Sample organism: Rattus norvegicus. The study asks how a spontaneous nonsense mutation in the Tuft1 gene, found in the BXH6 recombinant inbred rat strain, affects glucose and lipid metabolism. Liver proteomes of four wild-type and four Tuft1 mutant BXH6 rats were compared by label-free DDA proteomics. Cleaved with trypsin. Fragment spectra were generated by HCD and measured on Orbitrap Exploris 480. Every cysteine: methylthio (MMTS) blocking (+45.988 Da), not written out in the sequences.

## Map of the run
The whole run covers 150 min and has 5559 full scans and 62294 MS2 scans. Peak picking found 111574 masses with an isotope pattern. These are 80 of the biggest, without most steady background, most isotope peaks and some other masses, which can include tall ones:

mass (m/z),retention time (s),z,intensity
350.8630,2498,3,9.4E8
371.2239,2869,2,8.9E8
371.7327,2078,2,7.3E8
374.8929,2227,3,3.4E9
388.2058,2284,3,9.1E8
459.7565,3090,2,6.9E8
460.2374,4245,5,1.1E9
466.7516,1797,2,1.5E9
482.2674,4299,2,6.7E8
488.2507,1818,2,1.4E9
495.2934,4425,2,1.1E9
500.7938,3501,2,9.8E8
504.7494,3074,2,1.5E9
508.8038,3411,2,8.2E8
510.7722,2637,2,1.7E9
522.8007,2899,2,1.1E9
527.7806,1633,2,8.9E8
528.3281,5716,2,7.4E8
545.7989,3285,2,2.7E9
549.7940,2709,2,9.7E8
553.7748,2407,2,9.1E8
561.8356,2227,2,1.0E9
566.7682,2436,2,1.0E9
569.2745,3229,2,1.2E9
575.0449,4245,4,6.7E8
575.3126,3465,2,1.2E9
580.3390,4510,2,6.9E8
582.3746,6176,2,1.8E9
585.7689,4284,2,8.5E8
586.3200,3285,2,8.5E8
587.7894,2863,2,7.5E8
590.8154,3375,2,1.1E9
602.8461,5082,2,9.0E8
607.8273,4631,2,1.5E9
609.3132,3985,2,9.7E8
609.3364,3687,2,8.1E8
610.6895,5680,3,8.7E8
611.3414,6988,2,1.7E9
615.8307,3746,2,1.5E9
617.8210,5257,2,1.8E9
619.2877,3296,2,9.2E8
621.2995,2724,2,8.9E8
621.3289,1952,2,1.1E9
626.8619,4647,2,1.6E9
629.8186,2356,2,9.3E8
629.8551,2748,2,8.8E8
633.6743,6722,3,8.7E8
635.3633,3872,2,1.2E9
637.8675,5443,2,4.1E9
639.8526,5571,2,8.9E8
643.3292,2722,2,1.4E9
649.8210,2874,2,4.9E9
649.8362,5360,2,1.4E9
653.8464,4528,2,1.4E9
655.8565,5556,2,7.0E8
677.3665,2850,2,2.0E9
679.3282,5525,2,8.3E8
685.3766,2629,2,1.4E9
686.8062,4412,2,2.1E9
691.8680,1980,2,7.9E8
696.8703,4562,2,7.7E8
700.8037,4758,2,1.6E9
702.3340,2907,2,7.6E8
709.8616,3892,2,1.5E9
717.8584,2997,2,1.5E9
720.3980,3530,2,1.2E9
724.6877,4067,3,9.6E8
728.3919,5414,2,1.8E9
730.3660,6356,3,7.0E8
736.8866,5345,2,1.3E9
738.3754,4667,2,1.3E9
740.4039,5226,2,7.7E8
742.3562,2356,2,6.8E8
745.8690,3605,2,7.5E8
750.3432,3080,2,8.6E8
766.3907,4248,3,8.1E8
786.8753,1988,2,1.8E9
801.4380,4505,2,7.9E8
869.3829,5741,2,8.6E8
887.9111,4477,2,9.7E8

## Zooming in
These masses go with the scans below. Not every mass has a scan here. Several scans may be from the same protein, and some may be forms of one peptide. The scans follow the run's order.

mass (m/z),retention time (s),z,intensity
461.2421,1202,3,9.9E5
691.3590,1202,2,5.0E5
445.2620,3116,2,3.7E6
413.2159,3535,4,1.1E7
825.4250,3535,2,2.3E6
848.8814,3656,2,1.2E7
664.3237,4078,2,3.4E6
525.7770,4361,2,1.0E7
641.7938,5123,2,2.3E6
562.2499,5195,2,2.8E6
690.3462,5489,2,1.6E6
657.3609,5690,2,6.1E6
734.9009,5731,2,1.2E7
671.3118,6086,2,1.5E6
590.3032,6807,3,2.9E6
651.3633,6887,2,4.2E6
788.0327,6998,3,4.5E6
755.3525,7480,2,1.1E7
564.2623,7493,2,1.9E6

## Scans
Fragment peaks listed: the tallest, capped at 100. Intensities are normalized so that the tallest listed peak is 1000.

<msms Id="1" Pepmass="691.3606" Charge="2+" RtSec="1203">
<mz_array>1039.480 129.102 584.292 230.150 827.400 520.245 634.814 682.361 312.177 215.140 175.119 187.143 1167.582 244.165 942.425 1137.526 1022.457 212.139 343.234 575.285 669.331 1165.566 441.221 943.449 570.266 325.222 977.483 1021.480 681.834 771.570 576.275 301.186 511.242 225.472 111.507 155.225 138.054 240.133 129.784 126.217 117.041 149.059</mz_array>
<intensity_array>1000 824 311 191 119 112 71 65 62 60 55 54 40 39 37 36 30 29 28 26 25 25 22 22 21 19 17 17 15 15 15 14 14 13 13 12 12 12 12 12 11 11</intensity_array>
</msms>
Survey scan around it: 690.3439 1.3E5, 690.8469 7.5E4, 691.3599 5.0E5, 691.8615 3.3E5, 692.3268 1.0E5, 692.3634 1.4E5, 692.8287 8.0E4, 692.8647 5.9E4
Peptide call: ITKPDGTVEEHR (confidence 0.99)
Protein: HCLS1-associated protein X-1 (Hax1, Q7TSE9)
Fragment annotation:
175.119 y1
312.177 y2
441.221 y3
570.266 y4
669.331 y5
827.400 y7
942.425 y8
1039.480 y9
520.245 y9++
1167.582 y10
584.292 y10++
634.814 y11++
215.140 b2
343.234 b3
1021.480 y9-H2O
1022.457 y9-NH3
511.242 y9-H2O++
575.285 y10-H2O++
325.222 b3-H2O
187.143 a2
212.139 internal TK-H2O
230.150 internal TK

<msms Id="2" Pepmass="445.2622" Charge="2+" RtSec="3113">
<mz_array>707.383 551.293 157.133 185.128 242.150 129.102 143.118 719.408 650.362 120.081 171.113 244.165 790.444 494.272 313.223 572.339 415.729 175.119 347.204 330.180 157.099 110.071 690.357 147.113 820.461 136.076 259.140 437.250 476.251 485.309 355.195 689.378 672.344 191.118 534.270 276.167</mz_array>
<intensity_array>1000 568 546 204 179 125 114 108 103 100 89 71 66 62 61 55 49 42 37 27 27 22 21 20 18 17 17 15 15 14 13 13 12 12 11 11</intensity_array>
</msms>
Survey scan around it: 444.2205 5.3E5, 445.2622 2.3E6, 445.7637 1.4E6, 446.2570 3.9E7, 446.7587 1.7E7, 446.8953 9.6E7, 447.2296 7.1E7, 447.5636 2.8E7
Peptide call: VAFSLQPK (confidence 0.99)
Protein: von Willebrand factor A domain-containing protein 5A (Vwa5a, Q75WE7)
Fragment annotation:
147.113 y1
244.165 y2
485.309 y4
572.339 y5
719.408 y6
790.444 y7
171.113 b2
129.102 y1-H2O
355.195 y3-NH3
143.118 a2
120.081 F immonium

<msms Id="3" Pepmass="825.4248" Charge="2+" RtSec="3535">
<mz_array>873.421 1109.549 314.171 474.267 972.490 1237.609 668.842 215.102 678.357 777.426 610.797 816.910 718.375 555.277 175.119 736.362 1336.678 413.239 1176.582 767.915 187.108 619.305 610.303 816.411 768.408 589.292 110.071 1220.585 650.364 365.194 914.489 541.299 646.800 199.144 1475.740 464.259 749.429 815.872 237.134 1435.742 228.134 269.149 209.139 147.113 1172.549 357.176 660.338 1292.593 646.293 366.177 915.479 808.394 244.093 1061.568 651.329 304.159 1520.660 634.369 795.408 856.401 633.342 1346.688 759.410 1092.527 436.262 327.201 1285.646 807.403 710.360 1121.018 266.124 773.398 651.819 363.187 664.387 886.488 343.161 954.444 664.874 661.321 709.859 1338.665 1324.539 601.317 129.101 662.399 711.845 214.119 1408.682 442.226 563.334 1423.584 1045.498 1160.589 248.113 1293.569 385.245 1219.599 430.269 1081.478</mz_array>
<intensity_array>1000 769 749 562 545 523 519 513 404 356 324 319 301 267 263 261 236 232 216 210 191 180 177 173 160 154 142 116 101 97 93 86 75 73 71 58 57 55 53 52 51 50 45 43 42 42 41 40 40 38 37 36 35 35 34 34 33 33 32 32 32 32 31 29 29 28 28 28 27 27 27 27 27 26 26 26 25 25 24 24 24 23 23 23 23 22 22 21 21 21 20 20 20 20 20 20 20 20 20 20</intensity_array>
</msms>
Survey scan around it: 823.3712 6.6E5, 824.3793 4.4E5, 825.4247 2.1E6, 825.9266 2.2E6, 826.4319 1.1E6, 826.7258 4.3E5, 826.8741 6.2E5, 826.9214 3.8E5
Peptide call: DVVVQHVHFDGLER (confidence 0.99)
Protein: Sorting and assembly machinery component 50 homolog (Samm50, Q6AXV4)
Fragment annotation:
175.119 y1
304.159 y2
474.267 y4
589.292 y5
736.362 y6
873.421 y7
972.490 y8
1109.549 y9
555.277 y9++
1237.609 y10
619.305 y10++
1336.678 y11
668.842 y11++
1435.742 y12
718.375 y12++
767.915 y13++
215.102 b2
314.171 b3
413.239 b4
541.299 b5
678.357 b6
777.426 b7
914.489 b8
1176.582 b10
1346.688 b12
1475.740 b13
856.401 y7-NH3
1092.527 y9-NH3
1219.599 y10-H2O
1220.585 y10-NH3
610.303 y10-H2O++
610.797 y10-NH3++
709.859 y12-NH3++
759.410 b7-H2O
187.108 a2
385.245 a4
650.364 a6
749.429 a7
886.488 a8
816.411 precursor-H2O++
816.910 precursor-NH3++
199.144 internal VV
209.139 internal HV-CO
228.134 internal VQ
237.134 internal HV
266.124 internal QH
327.201 internal VVQ
365.194 internal VQH
464.259 internal VVQH
110.071 H immonium
710.360 y12-NH3++ M+1

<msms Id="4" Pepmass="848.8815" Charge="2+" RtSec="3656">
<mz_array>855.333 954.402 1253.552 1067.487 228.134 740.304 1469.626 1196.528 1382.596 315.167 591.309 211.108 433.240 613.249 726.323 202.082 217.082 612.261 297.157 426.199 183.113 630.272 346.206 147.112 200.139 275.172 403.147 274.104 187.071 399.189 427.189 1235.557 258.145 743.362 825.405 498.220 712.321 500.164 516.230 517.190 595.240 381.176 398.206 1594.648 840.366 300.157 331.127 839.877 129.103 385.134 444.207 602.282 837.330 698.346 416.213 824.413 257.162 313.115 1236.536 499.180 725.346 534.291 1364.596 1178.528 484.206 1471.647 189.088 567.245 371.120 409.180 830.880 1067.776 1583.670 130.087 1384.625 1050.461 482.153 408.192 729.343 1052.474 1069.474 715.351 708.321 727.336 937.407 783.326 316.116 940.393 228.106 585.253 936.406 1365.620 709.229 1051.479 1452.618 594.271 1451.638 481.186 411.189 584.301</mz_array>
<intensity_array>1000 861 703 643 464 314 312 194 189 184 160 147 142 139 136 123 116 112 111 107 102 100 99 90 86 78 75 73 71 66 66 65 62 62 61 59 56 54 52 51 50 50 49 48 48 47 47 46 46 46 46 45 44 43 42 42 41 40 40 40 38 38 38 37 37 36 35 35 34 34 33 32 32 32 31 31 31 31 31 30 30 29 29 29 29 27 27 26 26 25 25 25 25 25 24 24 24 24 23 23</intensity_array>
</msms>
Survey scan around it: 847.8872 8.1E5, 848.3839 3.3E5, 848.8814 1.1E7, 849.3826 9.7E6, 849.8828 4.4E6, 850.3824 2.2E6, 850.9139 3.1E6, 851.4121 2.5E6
Peptide call: LNSEGELVDCGTSAQK (confidence 0.99)
Protein: Sepiapterin reductase (Spr, P18297)
Fragment annotation:
147.112 y1
275.172 y2
346.206 y3
433.240 y4
534.291 y5
591.309 y6
740.304 y7
855.333 y8
954.402 y9
1067.487 y10
1196.528 y11
1253.552 y12
1382.596 y13
1469.626 y14
1583.670 y15
228.134 b2
315.167 b3
444.207 b4
630.272 b6
743.362 b7
129.103 y1-H2O
130.087 y1-NH3
257.162 y2-H2O
258.145 y2-NH3
416.213 y4-NH3
837.330 y8-H2O
1050.461 y10-NH3
1178.528 y11-H2O
783.326 y15-H2O++
211.108 b2-NH3
297.157 b3-H2O
426.199 b4-H2O
484.206 b5-NH3
612.261 b6-H2O
613.249 b6-NH3
725.346 b7-H2O
726.323 b7-NH3
824.413 b8-H2O
825.405 b8-NH3
200.139 a2
602.282 a6
839.877 precursor-H2O++
840.366 precursor-NH3++
187.071 internal EG
189.088 internal TS
202.082 internal NS
217.082 internal SE
274.104 internal SEG
300.157 internal GEL
313.115 internal NSE-H2O
316.116 internal EGE
331.127 internal NSE
403.147 internal SEGE

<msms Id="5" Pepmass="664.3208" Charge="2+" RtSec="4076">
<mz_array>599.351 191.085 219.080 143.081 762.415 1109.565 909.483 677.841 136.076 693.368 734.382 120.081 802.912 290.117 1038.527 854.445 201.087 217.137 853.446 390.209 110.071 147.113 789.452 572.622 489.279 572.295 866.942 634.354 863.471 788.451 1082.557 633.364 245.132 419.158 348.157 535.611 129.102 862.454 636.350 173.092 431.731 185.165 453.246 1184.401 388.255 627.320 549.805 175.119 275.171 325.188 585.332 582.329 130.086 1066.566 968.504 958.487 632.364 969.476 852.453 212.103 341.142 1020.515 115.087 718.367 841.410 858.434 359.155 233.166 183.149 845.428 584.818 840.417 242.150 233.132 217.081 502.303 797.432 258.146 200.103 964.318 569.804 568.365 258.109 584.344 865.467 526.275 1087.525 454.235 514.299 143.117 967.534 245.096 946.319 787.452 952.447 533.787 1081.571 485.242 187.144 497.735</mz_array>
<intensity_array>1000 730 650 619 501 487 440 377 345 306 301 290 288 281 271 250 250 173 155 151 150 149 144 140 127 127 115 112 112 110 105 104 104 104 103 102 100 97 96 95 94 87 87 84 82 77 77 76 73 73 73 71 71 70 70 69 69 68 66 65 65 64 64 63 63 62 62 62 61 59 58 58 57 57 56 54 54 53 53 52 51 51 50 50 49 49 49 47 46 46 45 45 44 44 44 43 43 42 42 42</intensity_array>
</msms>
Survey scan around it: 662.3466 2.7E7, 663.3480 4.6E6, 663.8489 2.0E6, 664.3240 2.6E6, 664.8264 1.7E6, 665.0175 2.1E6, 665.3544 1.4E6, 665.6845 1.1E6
Peptide call: SMAEFYPNLQK (confidence 0.99)
Protein: StAR-related lipid transfer domain containing 5 (Stard5, A0ABK0LUE0)
Fragment annotation:
147.113 y1
275.171 y2
388.255 y3
502.303 y4
599.351 y5
762.415 y6
909.483 y7
1038.527 y8
1109.565 y9
219.080 b2
290.117 b3
419.158 b4
129.102 y1-H2O
130.086 y1-NH3
258.146 y2-NH3
582.329 y5-NH3
1020.515 y8-H2O
191.085 a2
173.092 internal AE-CO
201.087 internal AE
212.103 internal PN
242.150 internal LQ
325.188 internal PNL
348.157 internal AEF
453.246 internal PNLQ
120.081 F immonium
136.076 Y immonium

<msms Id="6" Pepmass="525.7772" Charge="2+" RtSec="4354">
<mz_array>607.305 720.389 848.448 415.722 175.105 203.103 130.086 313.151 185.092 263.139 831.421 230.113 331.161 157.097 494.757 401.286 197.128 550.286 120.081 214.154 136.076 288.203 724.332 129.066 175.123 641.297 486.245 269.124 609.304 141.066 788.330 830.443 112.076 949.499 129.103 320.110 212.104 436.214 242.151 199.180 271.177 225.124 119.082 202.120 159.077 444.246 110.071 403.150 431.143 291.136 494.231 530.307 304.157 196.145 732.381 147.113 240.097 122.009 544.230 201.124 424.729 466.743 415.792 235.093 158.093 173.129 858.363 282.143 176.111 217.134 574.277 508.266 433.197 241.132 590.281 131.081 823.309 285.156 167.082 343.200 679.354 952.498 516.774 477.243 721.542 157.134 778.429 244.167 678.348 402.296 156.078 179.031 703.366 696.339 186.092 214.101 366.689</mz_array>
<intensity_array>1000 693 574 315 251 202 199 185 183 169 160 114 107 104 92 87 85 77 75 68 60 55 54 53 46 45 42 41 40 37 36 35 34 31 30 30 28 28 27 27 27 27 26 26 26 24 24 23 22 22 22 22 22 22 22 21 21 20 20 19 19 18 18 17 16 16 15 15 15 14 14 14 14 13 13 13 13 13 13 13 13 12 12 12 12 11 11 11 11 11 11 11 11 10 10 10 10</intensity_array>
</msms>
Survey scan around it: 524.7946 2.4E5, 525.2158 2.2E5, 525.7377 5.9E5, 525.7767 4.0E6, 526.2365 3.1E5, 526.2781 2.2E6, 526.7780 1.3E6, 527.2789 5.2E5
Peptide call: TTQIGCLLR (confidence 0.99)
Protein: AP-2 complex subunit alpha-2 (Ap2a2, P18484)
Fragment annotation:
288.203 y2
401.286 y3
550.286 y4
607.305 y5
304.157 y5++
720.389 y6
848.448 y7
424.729 y7++
949.499 y8
203.103 b2
331.161 b3
444.246 b4
158.093 y1-NH3
271.177 y2-NH3
590.281 y5-NH3
703.366 y6-NH3
831.421 y7-NH3
466.743 y8-NH3++
185.092 b2-H2O
313.151 b3-H2O
175.105 a2
516.774 precursor-H2O++
202.120 internal TQ-CO
212.104 internal TQ-H2O
214.154 internal QI-CO
230.113 internal TQ
242.151 internal QI
320.110 internal IGC
343.200 internal TQI
433.197 internal IGCL

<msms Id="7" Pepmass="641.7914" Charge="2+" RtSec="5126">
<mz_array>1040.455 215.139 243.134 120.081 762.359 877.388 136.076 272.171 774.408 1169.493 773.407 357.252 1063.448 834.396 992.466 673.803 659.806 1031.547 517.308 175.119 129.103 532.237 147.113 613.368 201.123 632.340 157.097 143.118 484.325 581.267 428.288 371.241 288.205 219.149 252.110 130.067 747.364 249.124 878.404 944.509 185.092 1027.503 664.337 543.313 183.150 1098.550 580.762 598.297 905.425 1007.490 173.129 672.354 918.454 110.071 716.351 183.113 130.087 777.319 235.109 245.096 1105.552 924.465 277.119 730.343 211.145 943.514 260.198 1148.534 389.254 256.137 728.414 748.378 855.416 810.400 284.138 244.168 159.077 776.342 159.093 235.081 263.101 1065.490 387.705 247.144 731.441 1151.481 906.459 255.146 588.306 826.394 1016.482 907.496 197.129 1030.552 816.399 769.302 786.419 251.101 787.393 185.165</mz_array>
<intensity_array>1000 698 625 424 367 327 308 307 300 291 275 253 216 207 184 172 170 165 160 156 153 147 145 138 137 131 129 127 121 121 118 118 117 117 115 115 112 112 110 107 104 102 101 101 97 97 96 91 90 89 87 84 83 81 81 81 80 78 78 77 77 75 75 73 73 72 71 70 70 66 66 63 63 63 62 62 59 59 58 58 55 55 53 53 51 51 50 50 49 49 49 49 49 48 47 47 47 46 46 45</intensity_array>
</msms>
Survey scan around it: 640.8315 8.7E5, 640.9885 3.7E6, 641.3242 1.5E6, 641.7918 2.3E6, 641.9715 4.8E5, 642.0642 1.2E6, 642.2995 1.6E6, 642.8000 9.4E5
Peptide call: IEYDCELVPR (confidence 0.90)
Protein: Protein RCC2 (Rcc2, F1LVV4)
Fragment annotation:
175.119 y1
272.171 y2
371.241 y3
484.325 y4
613.368 y5
762.359 y6
877.388 y7
1040.455 y8
1169.493 y9
243.134 b2
255.146 y2-NH3
1151.481 y9-H2O
215.139 a2
136.076 Y immonium

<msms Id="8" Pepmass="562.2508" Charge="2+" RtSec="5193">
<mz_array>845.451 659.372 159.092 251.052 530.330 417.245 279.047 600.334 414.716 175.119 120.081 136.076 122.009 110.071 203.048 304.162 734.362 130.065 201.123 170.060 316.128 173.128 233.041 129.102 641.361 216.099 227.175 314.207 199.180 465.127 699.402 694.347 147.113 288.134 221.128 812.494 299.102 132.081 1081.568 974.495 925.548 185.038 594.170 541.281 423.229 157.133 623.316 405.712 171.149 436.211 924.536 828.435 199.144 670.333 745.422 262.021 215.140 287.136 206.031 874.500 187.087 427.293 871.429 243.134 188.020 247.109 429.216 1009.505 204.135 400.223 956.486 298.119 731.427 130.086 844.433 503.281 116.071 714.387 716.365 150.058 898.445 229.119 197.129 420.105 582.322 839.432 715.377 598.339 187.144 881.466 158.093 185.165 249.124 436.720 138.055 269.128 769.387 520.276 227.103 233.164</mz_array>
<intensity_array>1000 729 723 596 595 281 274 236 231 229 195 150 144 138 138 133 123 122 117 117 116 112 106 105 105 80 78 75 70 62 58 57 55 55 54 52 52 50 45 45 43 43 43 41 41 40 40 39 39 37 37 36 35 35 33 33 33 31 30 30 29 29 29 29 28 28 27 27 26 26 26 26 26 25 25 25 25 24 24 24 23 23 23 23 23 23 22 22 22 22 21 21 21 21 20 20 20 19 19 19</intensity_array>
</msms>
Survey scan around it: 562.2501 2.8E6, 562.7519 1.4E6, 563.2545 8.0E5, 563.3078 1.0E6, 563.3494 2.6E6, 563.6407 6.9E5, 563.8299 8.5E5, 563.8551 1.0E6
Peptide call: CEWELLER (confidence 0.99)
Protein: von Willebrand factor A domain-containing protein 5A (Vwa5a, Q75WE7)
Fragment annotation:
175.119 y1
304.162 y2
417.245 y3
530.330 y4
659.372 y5
845.451 y6
423.229 y6++
974.495 y7
279.047 b2
465.127 b3
594.170 b4
158.093 y1-NH3
287.136 y2-NH3
400.223 y3-NH3
641.361 y5-H2O
414.716 y6-NH3++
956.486 y7-H2O
122.009 a1
251.052 a2
199.180 internal LL-CO
215.140 internal EL-CO
227.175 internal LL
243.134 internal EL
288.134 internal EW-CO
298.119 internal EW-H2O
316.128 internal EW
429.216 internal WEL
159.092 W immonium

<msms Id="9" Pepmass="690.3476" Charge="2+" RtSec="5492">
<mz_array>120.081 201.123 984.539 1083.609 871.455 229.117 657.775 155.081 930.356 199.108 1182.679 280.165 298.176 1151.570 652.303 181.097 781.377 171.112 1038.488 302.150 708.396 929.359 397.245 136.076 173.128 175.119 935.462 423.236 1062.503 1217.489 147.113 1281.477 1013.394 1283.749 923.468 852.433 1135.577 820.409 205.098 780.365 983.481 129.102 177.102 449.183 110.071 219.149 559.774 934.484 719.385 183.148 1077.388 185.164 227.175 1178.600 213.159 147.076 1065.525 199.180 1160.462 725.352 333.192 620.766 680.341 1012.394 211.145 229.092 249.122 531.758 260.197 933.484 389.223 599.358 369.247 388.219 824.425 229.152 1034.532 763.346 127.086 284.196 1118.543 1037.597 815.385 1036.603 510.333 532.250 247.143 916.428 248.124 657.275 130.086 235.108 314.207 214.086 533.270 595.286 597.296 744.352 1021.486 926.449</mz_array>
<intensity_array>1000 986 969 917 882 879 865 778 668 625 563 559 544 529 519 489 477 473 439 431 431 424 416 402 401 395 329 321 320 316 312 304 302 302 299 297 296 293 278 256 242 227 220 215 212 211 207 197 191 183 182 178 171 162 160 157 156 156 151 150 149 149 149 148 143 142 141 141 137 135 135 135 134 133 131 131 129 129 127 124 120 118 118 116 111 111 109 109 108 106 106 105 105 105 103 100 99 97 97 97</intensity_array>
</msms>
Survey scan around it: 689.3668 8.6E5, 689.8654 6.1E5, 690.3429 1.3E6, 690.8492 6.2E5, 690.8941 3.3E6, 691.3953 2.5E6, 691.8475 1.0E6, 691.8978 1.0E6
Peptide call: VELDAATFAEWK (confidence 0.99)
Protein: Alpha-N-acetylgalactosaminidase (Naga, Q66H12)
Fragment annotation:
147.113 y1
333.192 y2
533.270 y4
680.341 y5
781.377 y6
852.433 y7
923.468 y8
1038.488 y9
1151.570 y10
229.117 b2
129.102 y1-H2O
130.086 y1-NH3
201.123 a2
314.207 a3
120.081 F immonium

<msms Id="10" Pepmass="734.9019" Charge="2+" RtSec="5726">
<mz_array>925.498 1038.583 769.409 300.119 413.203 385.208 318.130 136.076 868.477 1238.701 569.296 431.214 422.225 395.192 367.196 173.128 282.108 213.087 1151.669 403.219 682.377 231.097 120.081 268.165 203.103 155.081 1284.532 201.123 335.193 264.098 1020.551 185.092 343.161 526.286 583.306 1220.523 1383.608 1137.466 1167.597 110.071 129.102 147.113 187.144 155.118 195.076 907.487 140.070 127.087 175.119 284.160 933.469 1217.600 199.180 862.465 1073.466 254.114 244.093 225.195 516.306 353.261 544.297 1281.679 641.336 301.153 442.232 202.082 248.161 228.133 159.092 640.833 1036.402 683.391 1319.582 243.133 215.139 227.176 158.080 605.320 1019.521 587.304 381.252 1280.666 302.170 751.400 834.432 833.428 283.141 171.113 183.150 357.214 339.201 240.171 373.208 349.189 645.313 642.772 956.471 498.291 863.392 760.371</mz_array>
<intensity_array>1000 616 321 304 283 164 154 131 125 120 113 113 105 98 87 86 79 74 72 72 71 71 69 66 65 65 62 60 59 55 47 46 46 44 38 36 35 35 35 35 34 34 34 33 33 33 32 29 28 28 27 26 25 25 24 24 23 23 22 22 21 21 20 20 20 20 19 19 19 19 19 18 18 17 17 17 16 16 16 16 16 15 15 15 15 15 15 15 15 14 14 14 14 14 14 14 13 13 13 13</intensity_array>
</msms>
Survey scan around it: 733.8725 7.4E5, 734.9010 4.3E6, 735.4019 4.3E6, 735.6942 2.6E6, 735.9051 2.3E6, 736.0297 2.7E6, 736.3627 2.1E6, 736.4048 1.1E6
Peptide call: ETSIIGVSLFSSTK (confidence 0.99)
Protein: Quinone oxidoreductase (Cryz, Q6AYT0)
Fragment annotation:
147.113 y1
248.161 y2
335.193 y3
422.225 y4
569.296 y5
682.377 y6
769.409 y7
385.208 y7++
868.477 y8
925.498 y9
1038.583 y10
1151.669 y11
1238.701 y12
231.097 b2
318.130 b3
431.214 b4
544.297 b5
129.102 y1-H2O
751.400 y7-H2O
907.487 y9-H2O
213.087 b2-H2O
300.119 b3-H2O
413.203 b4-H2O
526.286 b5-H2O
583.306 b6-H2O
203.103 a2
403.219 a4
516.306 a5
171.113 internal IG
173.128 internal SI-CO
199.180 internal II-CO
201.123 internal SI
227.176 internal II
284.160 internal TSI-H2O
302.170 internal TSI
357.214 internal IGVS
120.081 F immonium

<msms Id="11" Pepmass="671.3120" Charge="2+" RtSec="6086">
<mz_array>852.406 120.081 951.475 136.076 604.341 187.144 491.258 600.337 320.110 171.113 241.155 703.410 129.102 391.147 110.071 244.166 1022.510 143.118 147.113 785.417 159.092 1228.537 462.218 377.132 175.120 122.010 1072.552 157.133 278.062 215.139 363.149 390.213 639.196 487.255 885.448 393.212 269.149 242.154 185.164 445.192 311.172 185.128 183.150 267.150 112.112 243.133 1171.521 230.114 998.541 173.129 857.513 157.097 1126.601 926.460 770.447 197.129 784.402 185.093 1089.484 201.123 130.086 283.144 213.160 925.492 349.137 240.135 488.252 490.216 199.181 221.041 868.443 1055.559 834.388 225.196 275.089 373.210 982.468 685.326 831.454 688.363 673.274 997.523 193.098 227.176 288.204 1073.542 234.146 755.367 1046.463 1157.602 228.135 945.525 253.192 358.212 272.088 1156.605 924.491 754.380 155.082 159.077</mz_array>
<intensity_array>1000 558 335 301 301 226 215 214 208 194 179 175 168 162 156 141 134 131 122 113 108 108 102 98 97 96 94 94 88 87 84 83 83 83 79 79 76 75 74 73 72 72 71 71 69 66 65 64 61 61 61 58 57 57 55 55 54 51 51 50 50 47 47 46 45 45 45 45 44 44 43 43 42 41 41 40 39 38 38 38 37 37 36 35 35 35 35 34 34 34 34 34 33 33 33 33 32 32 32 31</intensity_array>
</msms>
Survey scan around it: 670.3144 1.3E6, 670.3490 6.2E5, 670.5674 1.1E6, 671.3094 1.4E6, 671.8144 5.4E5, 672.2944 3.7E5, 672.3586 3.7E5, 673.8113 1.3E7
Peptide call: LGCAVCVLTGASR (confidence 0.99)
Protein: Sepiapterin reductase (Spr, P18297)
Fragment annotation:
175.120 y1
390.213 y4
491.258 y5
604.341 y6
703.410 y7
852.406 y8
951.475 y9
1022.510 y10
1228.537 y12
171.113 b2
320.110 b3
391.147 b4
490.216 b5
834.388 y8-H2O
143.118 a2
363.149 a4
462.218 a5
230.114 internal TGA
278.062 internal GCA
377.132 internal GCAV

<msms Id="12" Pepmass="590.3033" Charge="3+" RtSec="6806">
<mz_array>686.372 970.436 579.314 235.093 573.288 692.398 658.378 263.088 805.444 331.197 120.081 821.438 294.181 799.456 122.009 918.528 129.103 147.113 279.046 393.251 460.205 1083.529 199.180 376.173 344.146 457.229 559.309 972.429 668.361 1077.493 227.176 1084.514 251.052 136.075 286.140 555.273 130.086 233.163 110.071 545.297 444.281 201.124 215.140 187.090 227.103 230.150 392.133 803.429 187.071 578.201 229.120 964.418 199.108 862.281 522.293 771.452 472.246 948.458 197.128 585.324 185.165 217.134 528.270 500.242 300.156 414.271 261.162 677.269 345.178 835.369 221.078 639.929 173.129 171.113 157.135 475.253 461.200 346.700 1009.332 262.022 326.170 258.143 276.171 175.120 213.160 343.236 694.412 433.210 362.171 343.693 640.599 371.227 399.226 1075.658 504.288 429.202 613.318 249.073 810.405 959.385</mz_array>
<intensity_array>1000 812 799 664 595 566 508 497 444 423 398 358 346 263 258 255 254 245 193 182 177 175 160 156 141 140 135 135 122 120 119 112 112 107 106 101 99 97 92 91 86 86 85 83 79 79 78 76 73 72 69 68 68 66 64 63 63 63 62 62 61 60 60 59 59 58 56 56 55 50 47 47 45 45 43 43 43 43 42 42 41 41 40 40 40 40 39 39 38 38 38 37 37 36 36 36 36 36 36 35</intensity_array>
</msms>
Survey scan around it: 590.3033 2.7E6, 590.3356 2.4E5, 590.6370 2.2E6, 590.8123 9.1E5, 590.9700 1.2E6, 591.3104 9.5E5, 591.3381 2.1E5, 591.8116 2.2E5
Peptide call: TKDDIIICEIGEVFK (confidence 0.99)
Protein: Sorting and assembly machinery component 50 homolog (Samm50, Q6AXV4)
Fragment annotation:
147.113 y1
294.181 y2
393.251 y3
197.128 y3++
522.293 y4
579.314 y5
692.398 y6
346.700 y6++
821.438 y7
970.436 y8
1083.529 y9
230.150 b2
345.178 b3
460.205 b4
573.288 b5
686.372 b6
343.693 b6++
799.456 b7
948.458 b8
1077.493 b9
129.103 y1-H2O
130.086 y1-NH3
276.171 y2-H2O
504.288 y4-H2O
803.429 y7-H2O
555.273 b5-H2O
668.361 b6-H2O
545.297 a5
171.113 internal IG
187.071 internal GE
199.180 internal II-CO
201.124 internal DI-CO
227.176 internal II
229.120 internal DI
251.052 internal CE-CO
279.046 internal CE
286.140 internal GEV
300.156 internal EIG
344.146 internal DDI
392.133 internal ICE
399.226 internal IGEV
433.210 internal GEVF
457.229 internal DDII
120.081 F immonium
Probable co-eluting peptide: CLLFVDIPSK, 2+, precursor 590.81. Ions: b2 263.088, y3 331.197, b3 376.173, y4 444.281, y5 559.309, y6 658.378, y7 805.444, y8 918.528

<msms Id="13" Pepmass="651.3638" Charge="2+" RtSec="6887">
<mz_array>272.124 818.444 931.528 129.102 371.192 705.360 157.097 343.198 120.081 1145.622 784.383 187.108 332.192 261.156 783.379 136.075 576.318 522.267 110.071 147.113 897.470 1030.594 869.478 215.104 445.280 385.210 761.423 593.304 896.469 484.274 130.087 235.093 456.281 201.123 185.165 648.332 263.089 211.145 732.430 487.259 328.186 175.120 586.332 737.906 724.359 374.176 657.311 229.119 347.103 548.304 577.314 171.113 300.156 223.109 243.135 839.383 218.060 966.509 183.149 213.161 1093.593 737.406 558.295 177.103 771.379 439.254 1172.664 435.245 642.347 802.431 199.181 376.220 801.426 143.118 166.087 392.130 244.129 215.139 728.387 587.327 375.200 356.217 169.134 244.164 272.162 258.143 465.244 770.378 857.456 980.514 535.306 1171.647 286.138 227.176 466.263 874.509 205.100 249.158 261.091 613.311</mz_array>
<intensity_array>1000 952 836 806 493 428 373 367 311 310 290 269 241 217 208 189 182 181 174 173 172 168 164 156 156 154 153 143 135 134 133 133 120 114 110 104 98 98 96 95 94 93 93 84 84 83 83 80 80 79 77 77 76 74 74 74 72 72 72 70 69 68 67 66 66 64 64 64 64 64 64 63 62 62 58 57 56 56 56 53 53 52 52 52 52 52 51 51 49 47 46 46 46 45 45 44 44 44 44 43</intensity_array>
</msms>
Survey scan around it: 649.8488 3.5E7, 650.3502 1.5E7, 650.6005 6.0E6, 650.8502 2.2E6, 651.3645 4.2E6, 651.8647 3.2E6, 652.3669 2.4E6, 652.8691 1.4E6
Peptide call: GVDVIIEMLANK (confidence 0.99)
Protein: Quinone oxidoreductase (Cryz, Q6AYT0)
Fragment annotation:
147.113 y1
261.156 y2
332.192 y3
445.280 y4
576.318 y5
705.360 y6
818.444 y7
931.528 y8
466.263 y8++
1030.594 y9
1145.622 y10
157.097 b2
272.124 b3
371.192 b4
484.274 b5
130.087 y1-NH3
801.426 y7-NH3
129.102 a2
244.129 a3
343.198 a4
456.281 a5
642.347 precursor-H2O++
185.165 internal VI-CO
187.108 internal VD-CO
199.181 internal II-CO
213.161 internal VI
215.104 internal VD
215.139 internal IE-CO
227.176 internal II
243.135 internal IE
261.091 internal EM
328.186 internal DVI
356.217 internal IIE
374.176 internal IEM
487.259 internal IIEM
802.431 y7-NH3 M+1

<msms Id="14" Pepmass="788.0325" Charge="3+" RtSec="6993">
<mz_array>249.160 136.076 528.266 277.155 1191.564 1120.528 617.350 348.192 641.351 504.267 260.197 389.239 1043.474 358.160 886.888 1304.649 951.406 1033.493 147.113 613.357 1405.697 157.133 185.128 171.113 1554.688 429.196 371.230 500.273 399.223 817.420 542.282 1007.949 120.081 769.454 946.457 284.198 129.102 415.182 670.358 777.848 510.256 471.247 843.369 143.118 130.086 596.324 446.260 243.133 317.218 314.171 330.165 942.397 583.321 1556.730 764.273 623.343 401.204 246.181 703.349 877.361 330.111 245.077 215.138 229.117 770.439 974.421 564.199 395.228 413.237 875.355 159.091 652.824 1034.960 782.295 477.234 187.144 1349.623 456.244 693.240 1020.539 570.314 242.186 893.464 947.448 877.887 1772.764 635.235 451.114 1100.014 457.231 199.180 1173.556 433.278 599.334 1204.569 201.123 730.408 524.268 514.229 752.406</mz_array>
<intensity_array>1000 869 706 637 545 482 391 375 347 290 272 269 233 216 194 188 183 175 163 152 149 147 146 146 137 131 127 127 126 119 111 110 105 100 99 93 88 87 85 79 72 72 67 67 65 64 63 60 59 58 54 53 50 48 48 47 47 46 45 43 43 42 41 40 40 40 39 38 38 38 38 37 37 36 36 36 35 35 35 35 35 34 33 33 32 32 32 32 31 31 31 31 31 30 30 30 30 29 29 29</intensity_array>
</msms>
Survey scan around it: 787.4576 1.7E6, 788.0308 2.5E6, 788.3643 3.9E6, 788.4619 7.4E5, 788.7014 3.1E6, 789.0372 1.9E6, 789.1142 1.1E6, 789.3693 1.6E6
Peptide call: YLALESMCTLASSEFSHEAVK (confidence 0.99)
Protein: AP-2 complex subunit alpha-2 (Ap2a2, P18484)
Fragment annotation:
147.113 y1
246.181 y2
317.218 y3
446.260 y4
583.321 y5
670.358 y6
817.420 y7
946.457 y8
1033.493 y9
1120.528 y10
1191.564 y11
1304.649 y12
652.824 y12++
1405.697 y13
703.349 y13++
1554.688 y14
777.848 y14++
843.369 y15++
1772.764 y16
886.888 y16++
951.406 y17++
1007.949 y18++
1043.474 y19++
1100.014 y20++
277.155 b2
348.192 b3
129.102 y1-H2O
130.086 y1-NH3
1173.556 y11-H2O
877.887 y16-H2O++
942.397 y17-H2O++
1034.960 y19-NH3++
249.160 a2
143.118 internal AV-CO
157.133 internal LA-CO
171.113 internal AV
185.128 internal LA
187.144 internal TL-CO
215.138 internal TL
243.133 internal LE
314.171 internal ALE
330.165 internal LES
401.204 internal ALES
120.081 F immonium
136.076 Y immonium

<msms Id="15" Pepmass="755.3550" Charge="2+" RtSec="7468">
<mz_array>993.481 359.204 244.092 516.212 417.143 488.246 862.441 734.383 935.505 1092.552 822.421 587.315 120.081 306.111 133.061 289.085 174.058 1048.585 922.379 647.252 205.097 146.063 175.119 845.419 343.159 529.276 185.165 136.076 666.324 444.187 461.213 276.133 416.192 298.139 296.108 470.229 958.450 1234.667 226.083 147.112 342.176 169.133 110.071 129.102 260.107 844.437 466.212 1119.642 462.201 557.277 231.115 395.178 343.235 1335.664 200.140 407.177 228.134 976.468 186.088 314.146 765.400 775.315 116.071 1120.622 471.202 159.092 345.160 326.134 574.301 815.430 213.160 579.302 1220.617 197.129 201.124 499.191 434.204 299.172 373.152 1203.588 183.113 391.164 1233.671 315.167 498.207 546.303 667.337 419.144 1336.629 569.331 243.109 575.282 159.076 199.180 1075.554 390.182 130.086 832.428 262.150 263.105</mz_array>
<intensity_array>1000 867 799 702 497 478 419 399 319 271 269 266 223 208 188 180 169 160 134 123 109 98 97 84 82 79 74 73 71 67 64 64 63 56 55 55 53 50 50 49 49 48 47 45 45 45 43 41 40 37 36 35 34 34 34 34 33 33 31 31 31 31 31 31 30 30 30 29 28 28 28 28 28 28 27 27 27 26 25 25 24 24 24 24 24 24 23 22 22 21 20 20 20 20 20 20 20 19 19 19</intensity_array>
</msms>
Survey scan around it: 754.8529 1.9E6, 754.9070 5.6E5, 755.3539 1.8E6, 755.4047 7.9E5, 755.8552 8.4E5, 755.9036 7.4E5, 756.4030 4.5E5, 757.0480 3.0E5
Peptide call: (+42.01)-MDQVM(+15.99)LFVEPSR (confidence 0.99)
Protein: Protein transport protein Sec61 subunit gamma (Sec61gl2, A0A0G2K7E7)
Fragment annotation:
175.119 y1
262.150 y2
359.204 y3
488.246 y4
587.315 y5
734.383 y6
174.058 b1
289.085 b2
417.143 b3
516.212 b4
342.176 y3-NH3
1075.554 y9-H2O
146.063 a1
343.159 internal DQV
120.081 F immonium

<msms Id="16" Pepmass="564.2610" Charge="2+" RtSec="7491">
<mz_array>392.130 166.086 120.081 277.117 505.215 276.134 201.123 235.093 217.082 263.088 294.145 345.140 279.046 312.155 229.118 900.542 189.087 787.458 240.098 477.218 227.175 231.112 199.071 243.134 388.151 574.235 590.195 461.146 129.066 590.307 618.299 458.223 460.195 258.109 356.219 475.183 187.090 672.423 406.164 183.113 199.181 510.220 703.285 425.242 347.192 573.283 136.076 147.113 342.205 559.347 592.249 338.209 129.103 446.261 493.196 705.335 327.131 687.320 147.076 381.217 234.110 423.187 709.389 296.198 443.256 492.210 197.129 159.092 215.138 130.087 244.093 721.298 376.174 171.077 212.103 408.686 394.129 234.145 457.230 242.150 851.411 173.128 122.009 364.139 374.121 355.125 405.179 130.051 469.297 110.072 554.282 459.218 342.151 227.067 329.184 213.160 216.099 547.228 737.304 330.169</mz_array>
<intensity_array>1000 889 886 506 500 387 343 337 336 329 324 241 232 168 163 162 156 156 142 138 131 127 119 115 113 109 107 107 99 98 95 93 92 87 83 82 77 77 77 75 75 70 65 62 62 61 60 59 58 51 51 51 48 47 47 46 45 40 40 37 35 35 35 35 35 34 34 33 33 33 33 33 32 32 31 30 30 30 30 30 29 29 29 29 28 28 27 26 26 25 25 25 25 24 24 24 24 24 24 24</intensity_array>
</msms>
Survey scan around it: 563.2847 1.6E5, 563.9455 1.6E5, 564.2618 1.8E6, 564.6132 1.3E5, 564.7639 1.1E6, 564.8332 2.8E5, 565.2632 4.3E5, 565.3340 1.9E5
Peptide call: LCELLSEQF (confidence 0.99)
Protein: AP-2 complex subunit alpha-2 (Ap2a2, P18484)
Fragment annotation:
166.086 y1
294.145 y2
423.187 y3
510.220 y4
263.088 b2
392.130 b3
505.215 b4
618.299 b5
705.335 b6
276.134 y2-H2O
277.117 y2-NH3
405.179 y3-H2O
406.164 y3-NH3
492.210 y4-H2O
493.196 y4-NH3
374.121 b3-H2O
687.320 b6-H2O
235.093 a2
364.139 a3
477.218 a4
590.307 a5
173.128 internal LS-CO
183.113 internal LS-H2O
189.087 internal SE-CO
199.071 internal SE-H2O
199.181 internal LL-CO
201.123 internal LS
215.138 internal EL-CO
217.082 internal SE
227.175 internal LL
240.098 internal EQ-H2O
243.134 internal EL
258.109 internal EQ
279.046 internal CE
327.131 internal SEQ-H2O
338.209 internal ELL-H2O
345.140 internal SEQ
356.219 internal ELL
458.223 internal LSEQ
120.081 F immonium

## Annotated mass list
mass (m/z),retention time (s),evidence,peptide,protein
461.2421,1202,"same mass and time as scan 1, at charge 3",ITKPDGTVEEHR,Hax1
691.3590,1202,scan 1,ITKPDGTVEEHR,Hax1
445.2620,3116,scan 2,VAFSLQPK,Vwa5a
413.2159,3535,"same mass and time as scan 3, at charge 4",DVVVQHVHFDGLER,Samm50
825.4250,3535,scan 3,DVVVQHVHFDGLER,Samm50
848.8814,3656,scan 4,LNSEGELVDCGTSAQK,Spr
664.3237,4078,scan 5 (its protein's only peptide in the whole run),SMAEFYPNLQK,Stard5 (rests on one peptide)
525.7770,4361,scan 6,TTQIGCLLR,Ap2a2
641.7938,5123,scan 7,IEYDCELVPR,Rcc2
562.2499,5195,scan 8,CEWELLER,Vwa5a
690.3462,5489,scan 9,VELDAATFAEWK,Naga
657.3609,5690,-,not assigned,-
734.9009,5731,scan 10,ETSIIGVSLFSSTK,Cryz
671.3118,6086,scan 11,LGCAVCVLTGASR,Spr
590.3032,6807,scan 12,TKDDIIICEIGEVFK,Samm50
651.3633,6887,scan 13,GVDVIIEMLANK,Cryz
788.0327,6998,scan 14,YLALESMCTLASSEFSHEAVK,Ap2a2
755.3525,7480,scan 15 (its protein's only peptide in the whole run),(+42.01)-MDQVM(+15.99)LFVEPSR,Sec61gl2 (rests on one peptide)
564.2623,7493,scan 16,LCELLSEQF,Ap2a2

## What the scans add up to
- Scans 2 and 8: 2 peptides of von Willebrand factor A domain-containing protein 5A (Vwa5a, Q75WE7). These scans cover residues 531-538 and 753-760 of its 822 residues.
- Scans 3 and 12: 2 peptides of Sorting and assembly machinery component 50 homolog (Samm50, Q6AXV4). These scans cover residues 44-72 of its 469 residues.
- Scans 4 and 11: 2 peptides of Sepiapterin reductase (Spr, P18297). These scans cover residues 6-18 and 226-241 of its 262 residues.
- Scans 6, 14 and 16: 3 peptides of AP-2 complex subunit alpha-2 (Ap2a2, P18484). These scans cover residues 346-366, 897-905 and 930-938 of its 938 residues.
- Scans 10 and 13: 2 peptides of Quinone oxidoreductase (Cryz, Q6AYT0). These scans cover residues 217-228 and 263-276 of its 329 residues.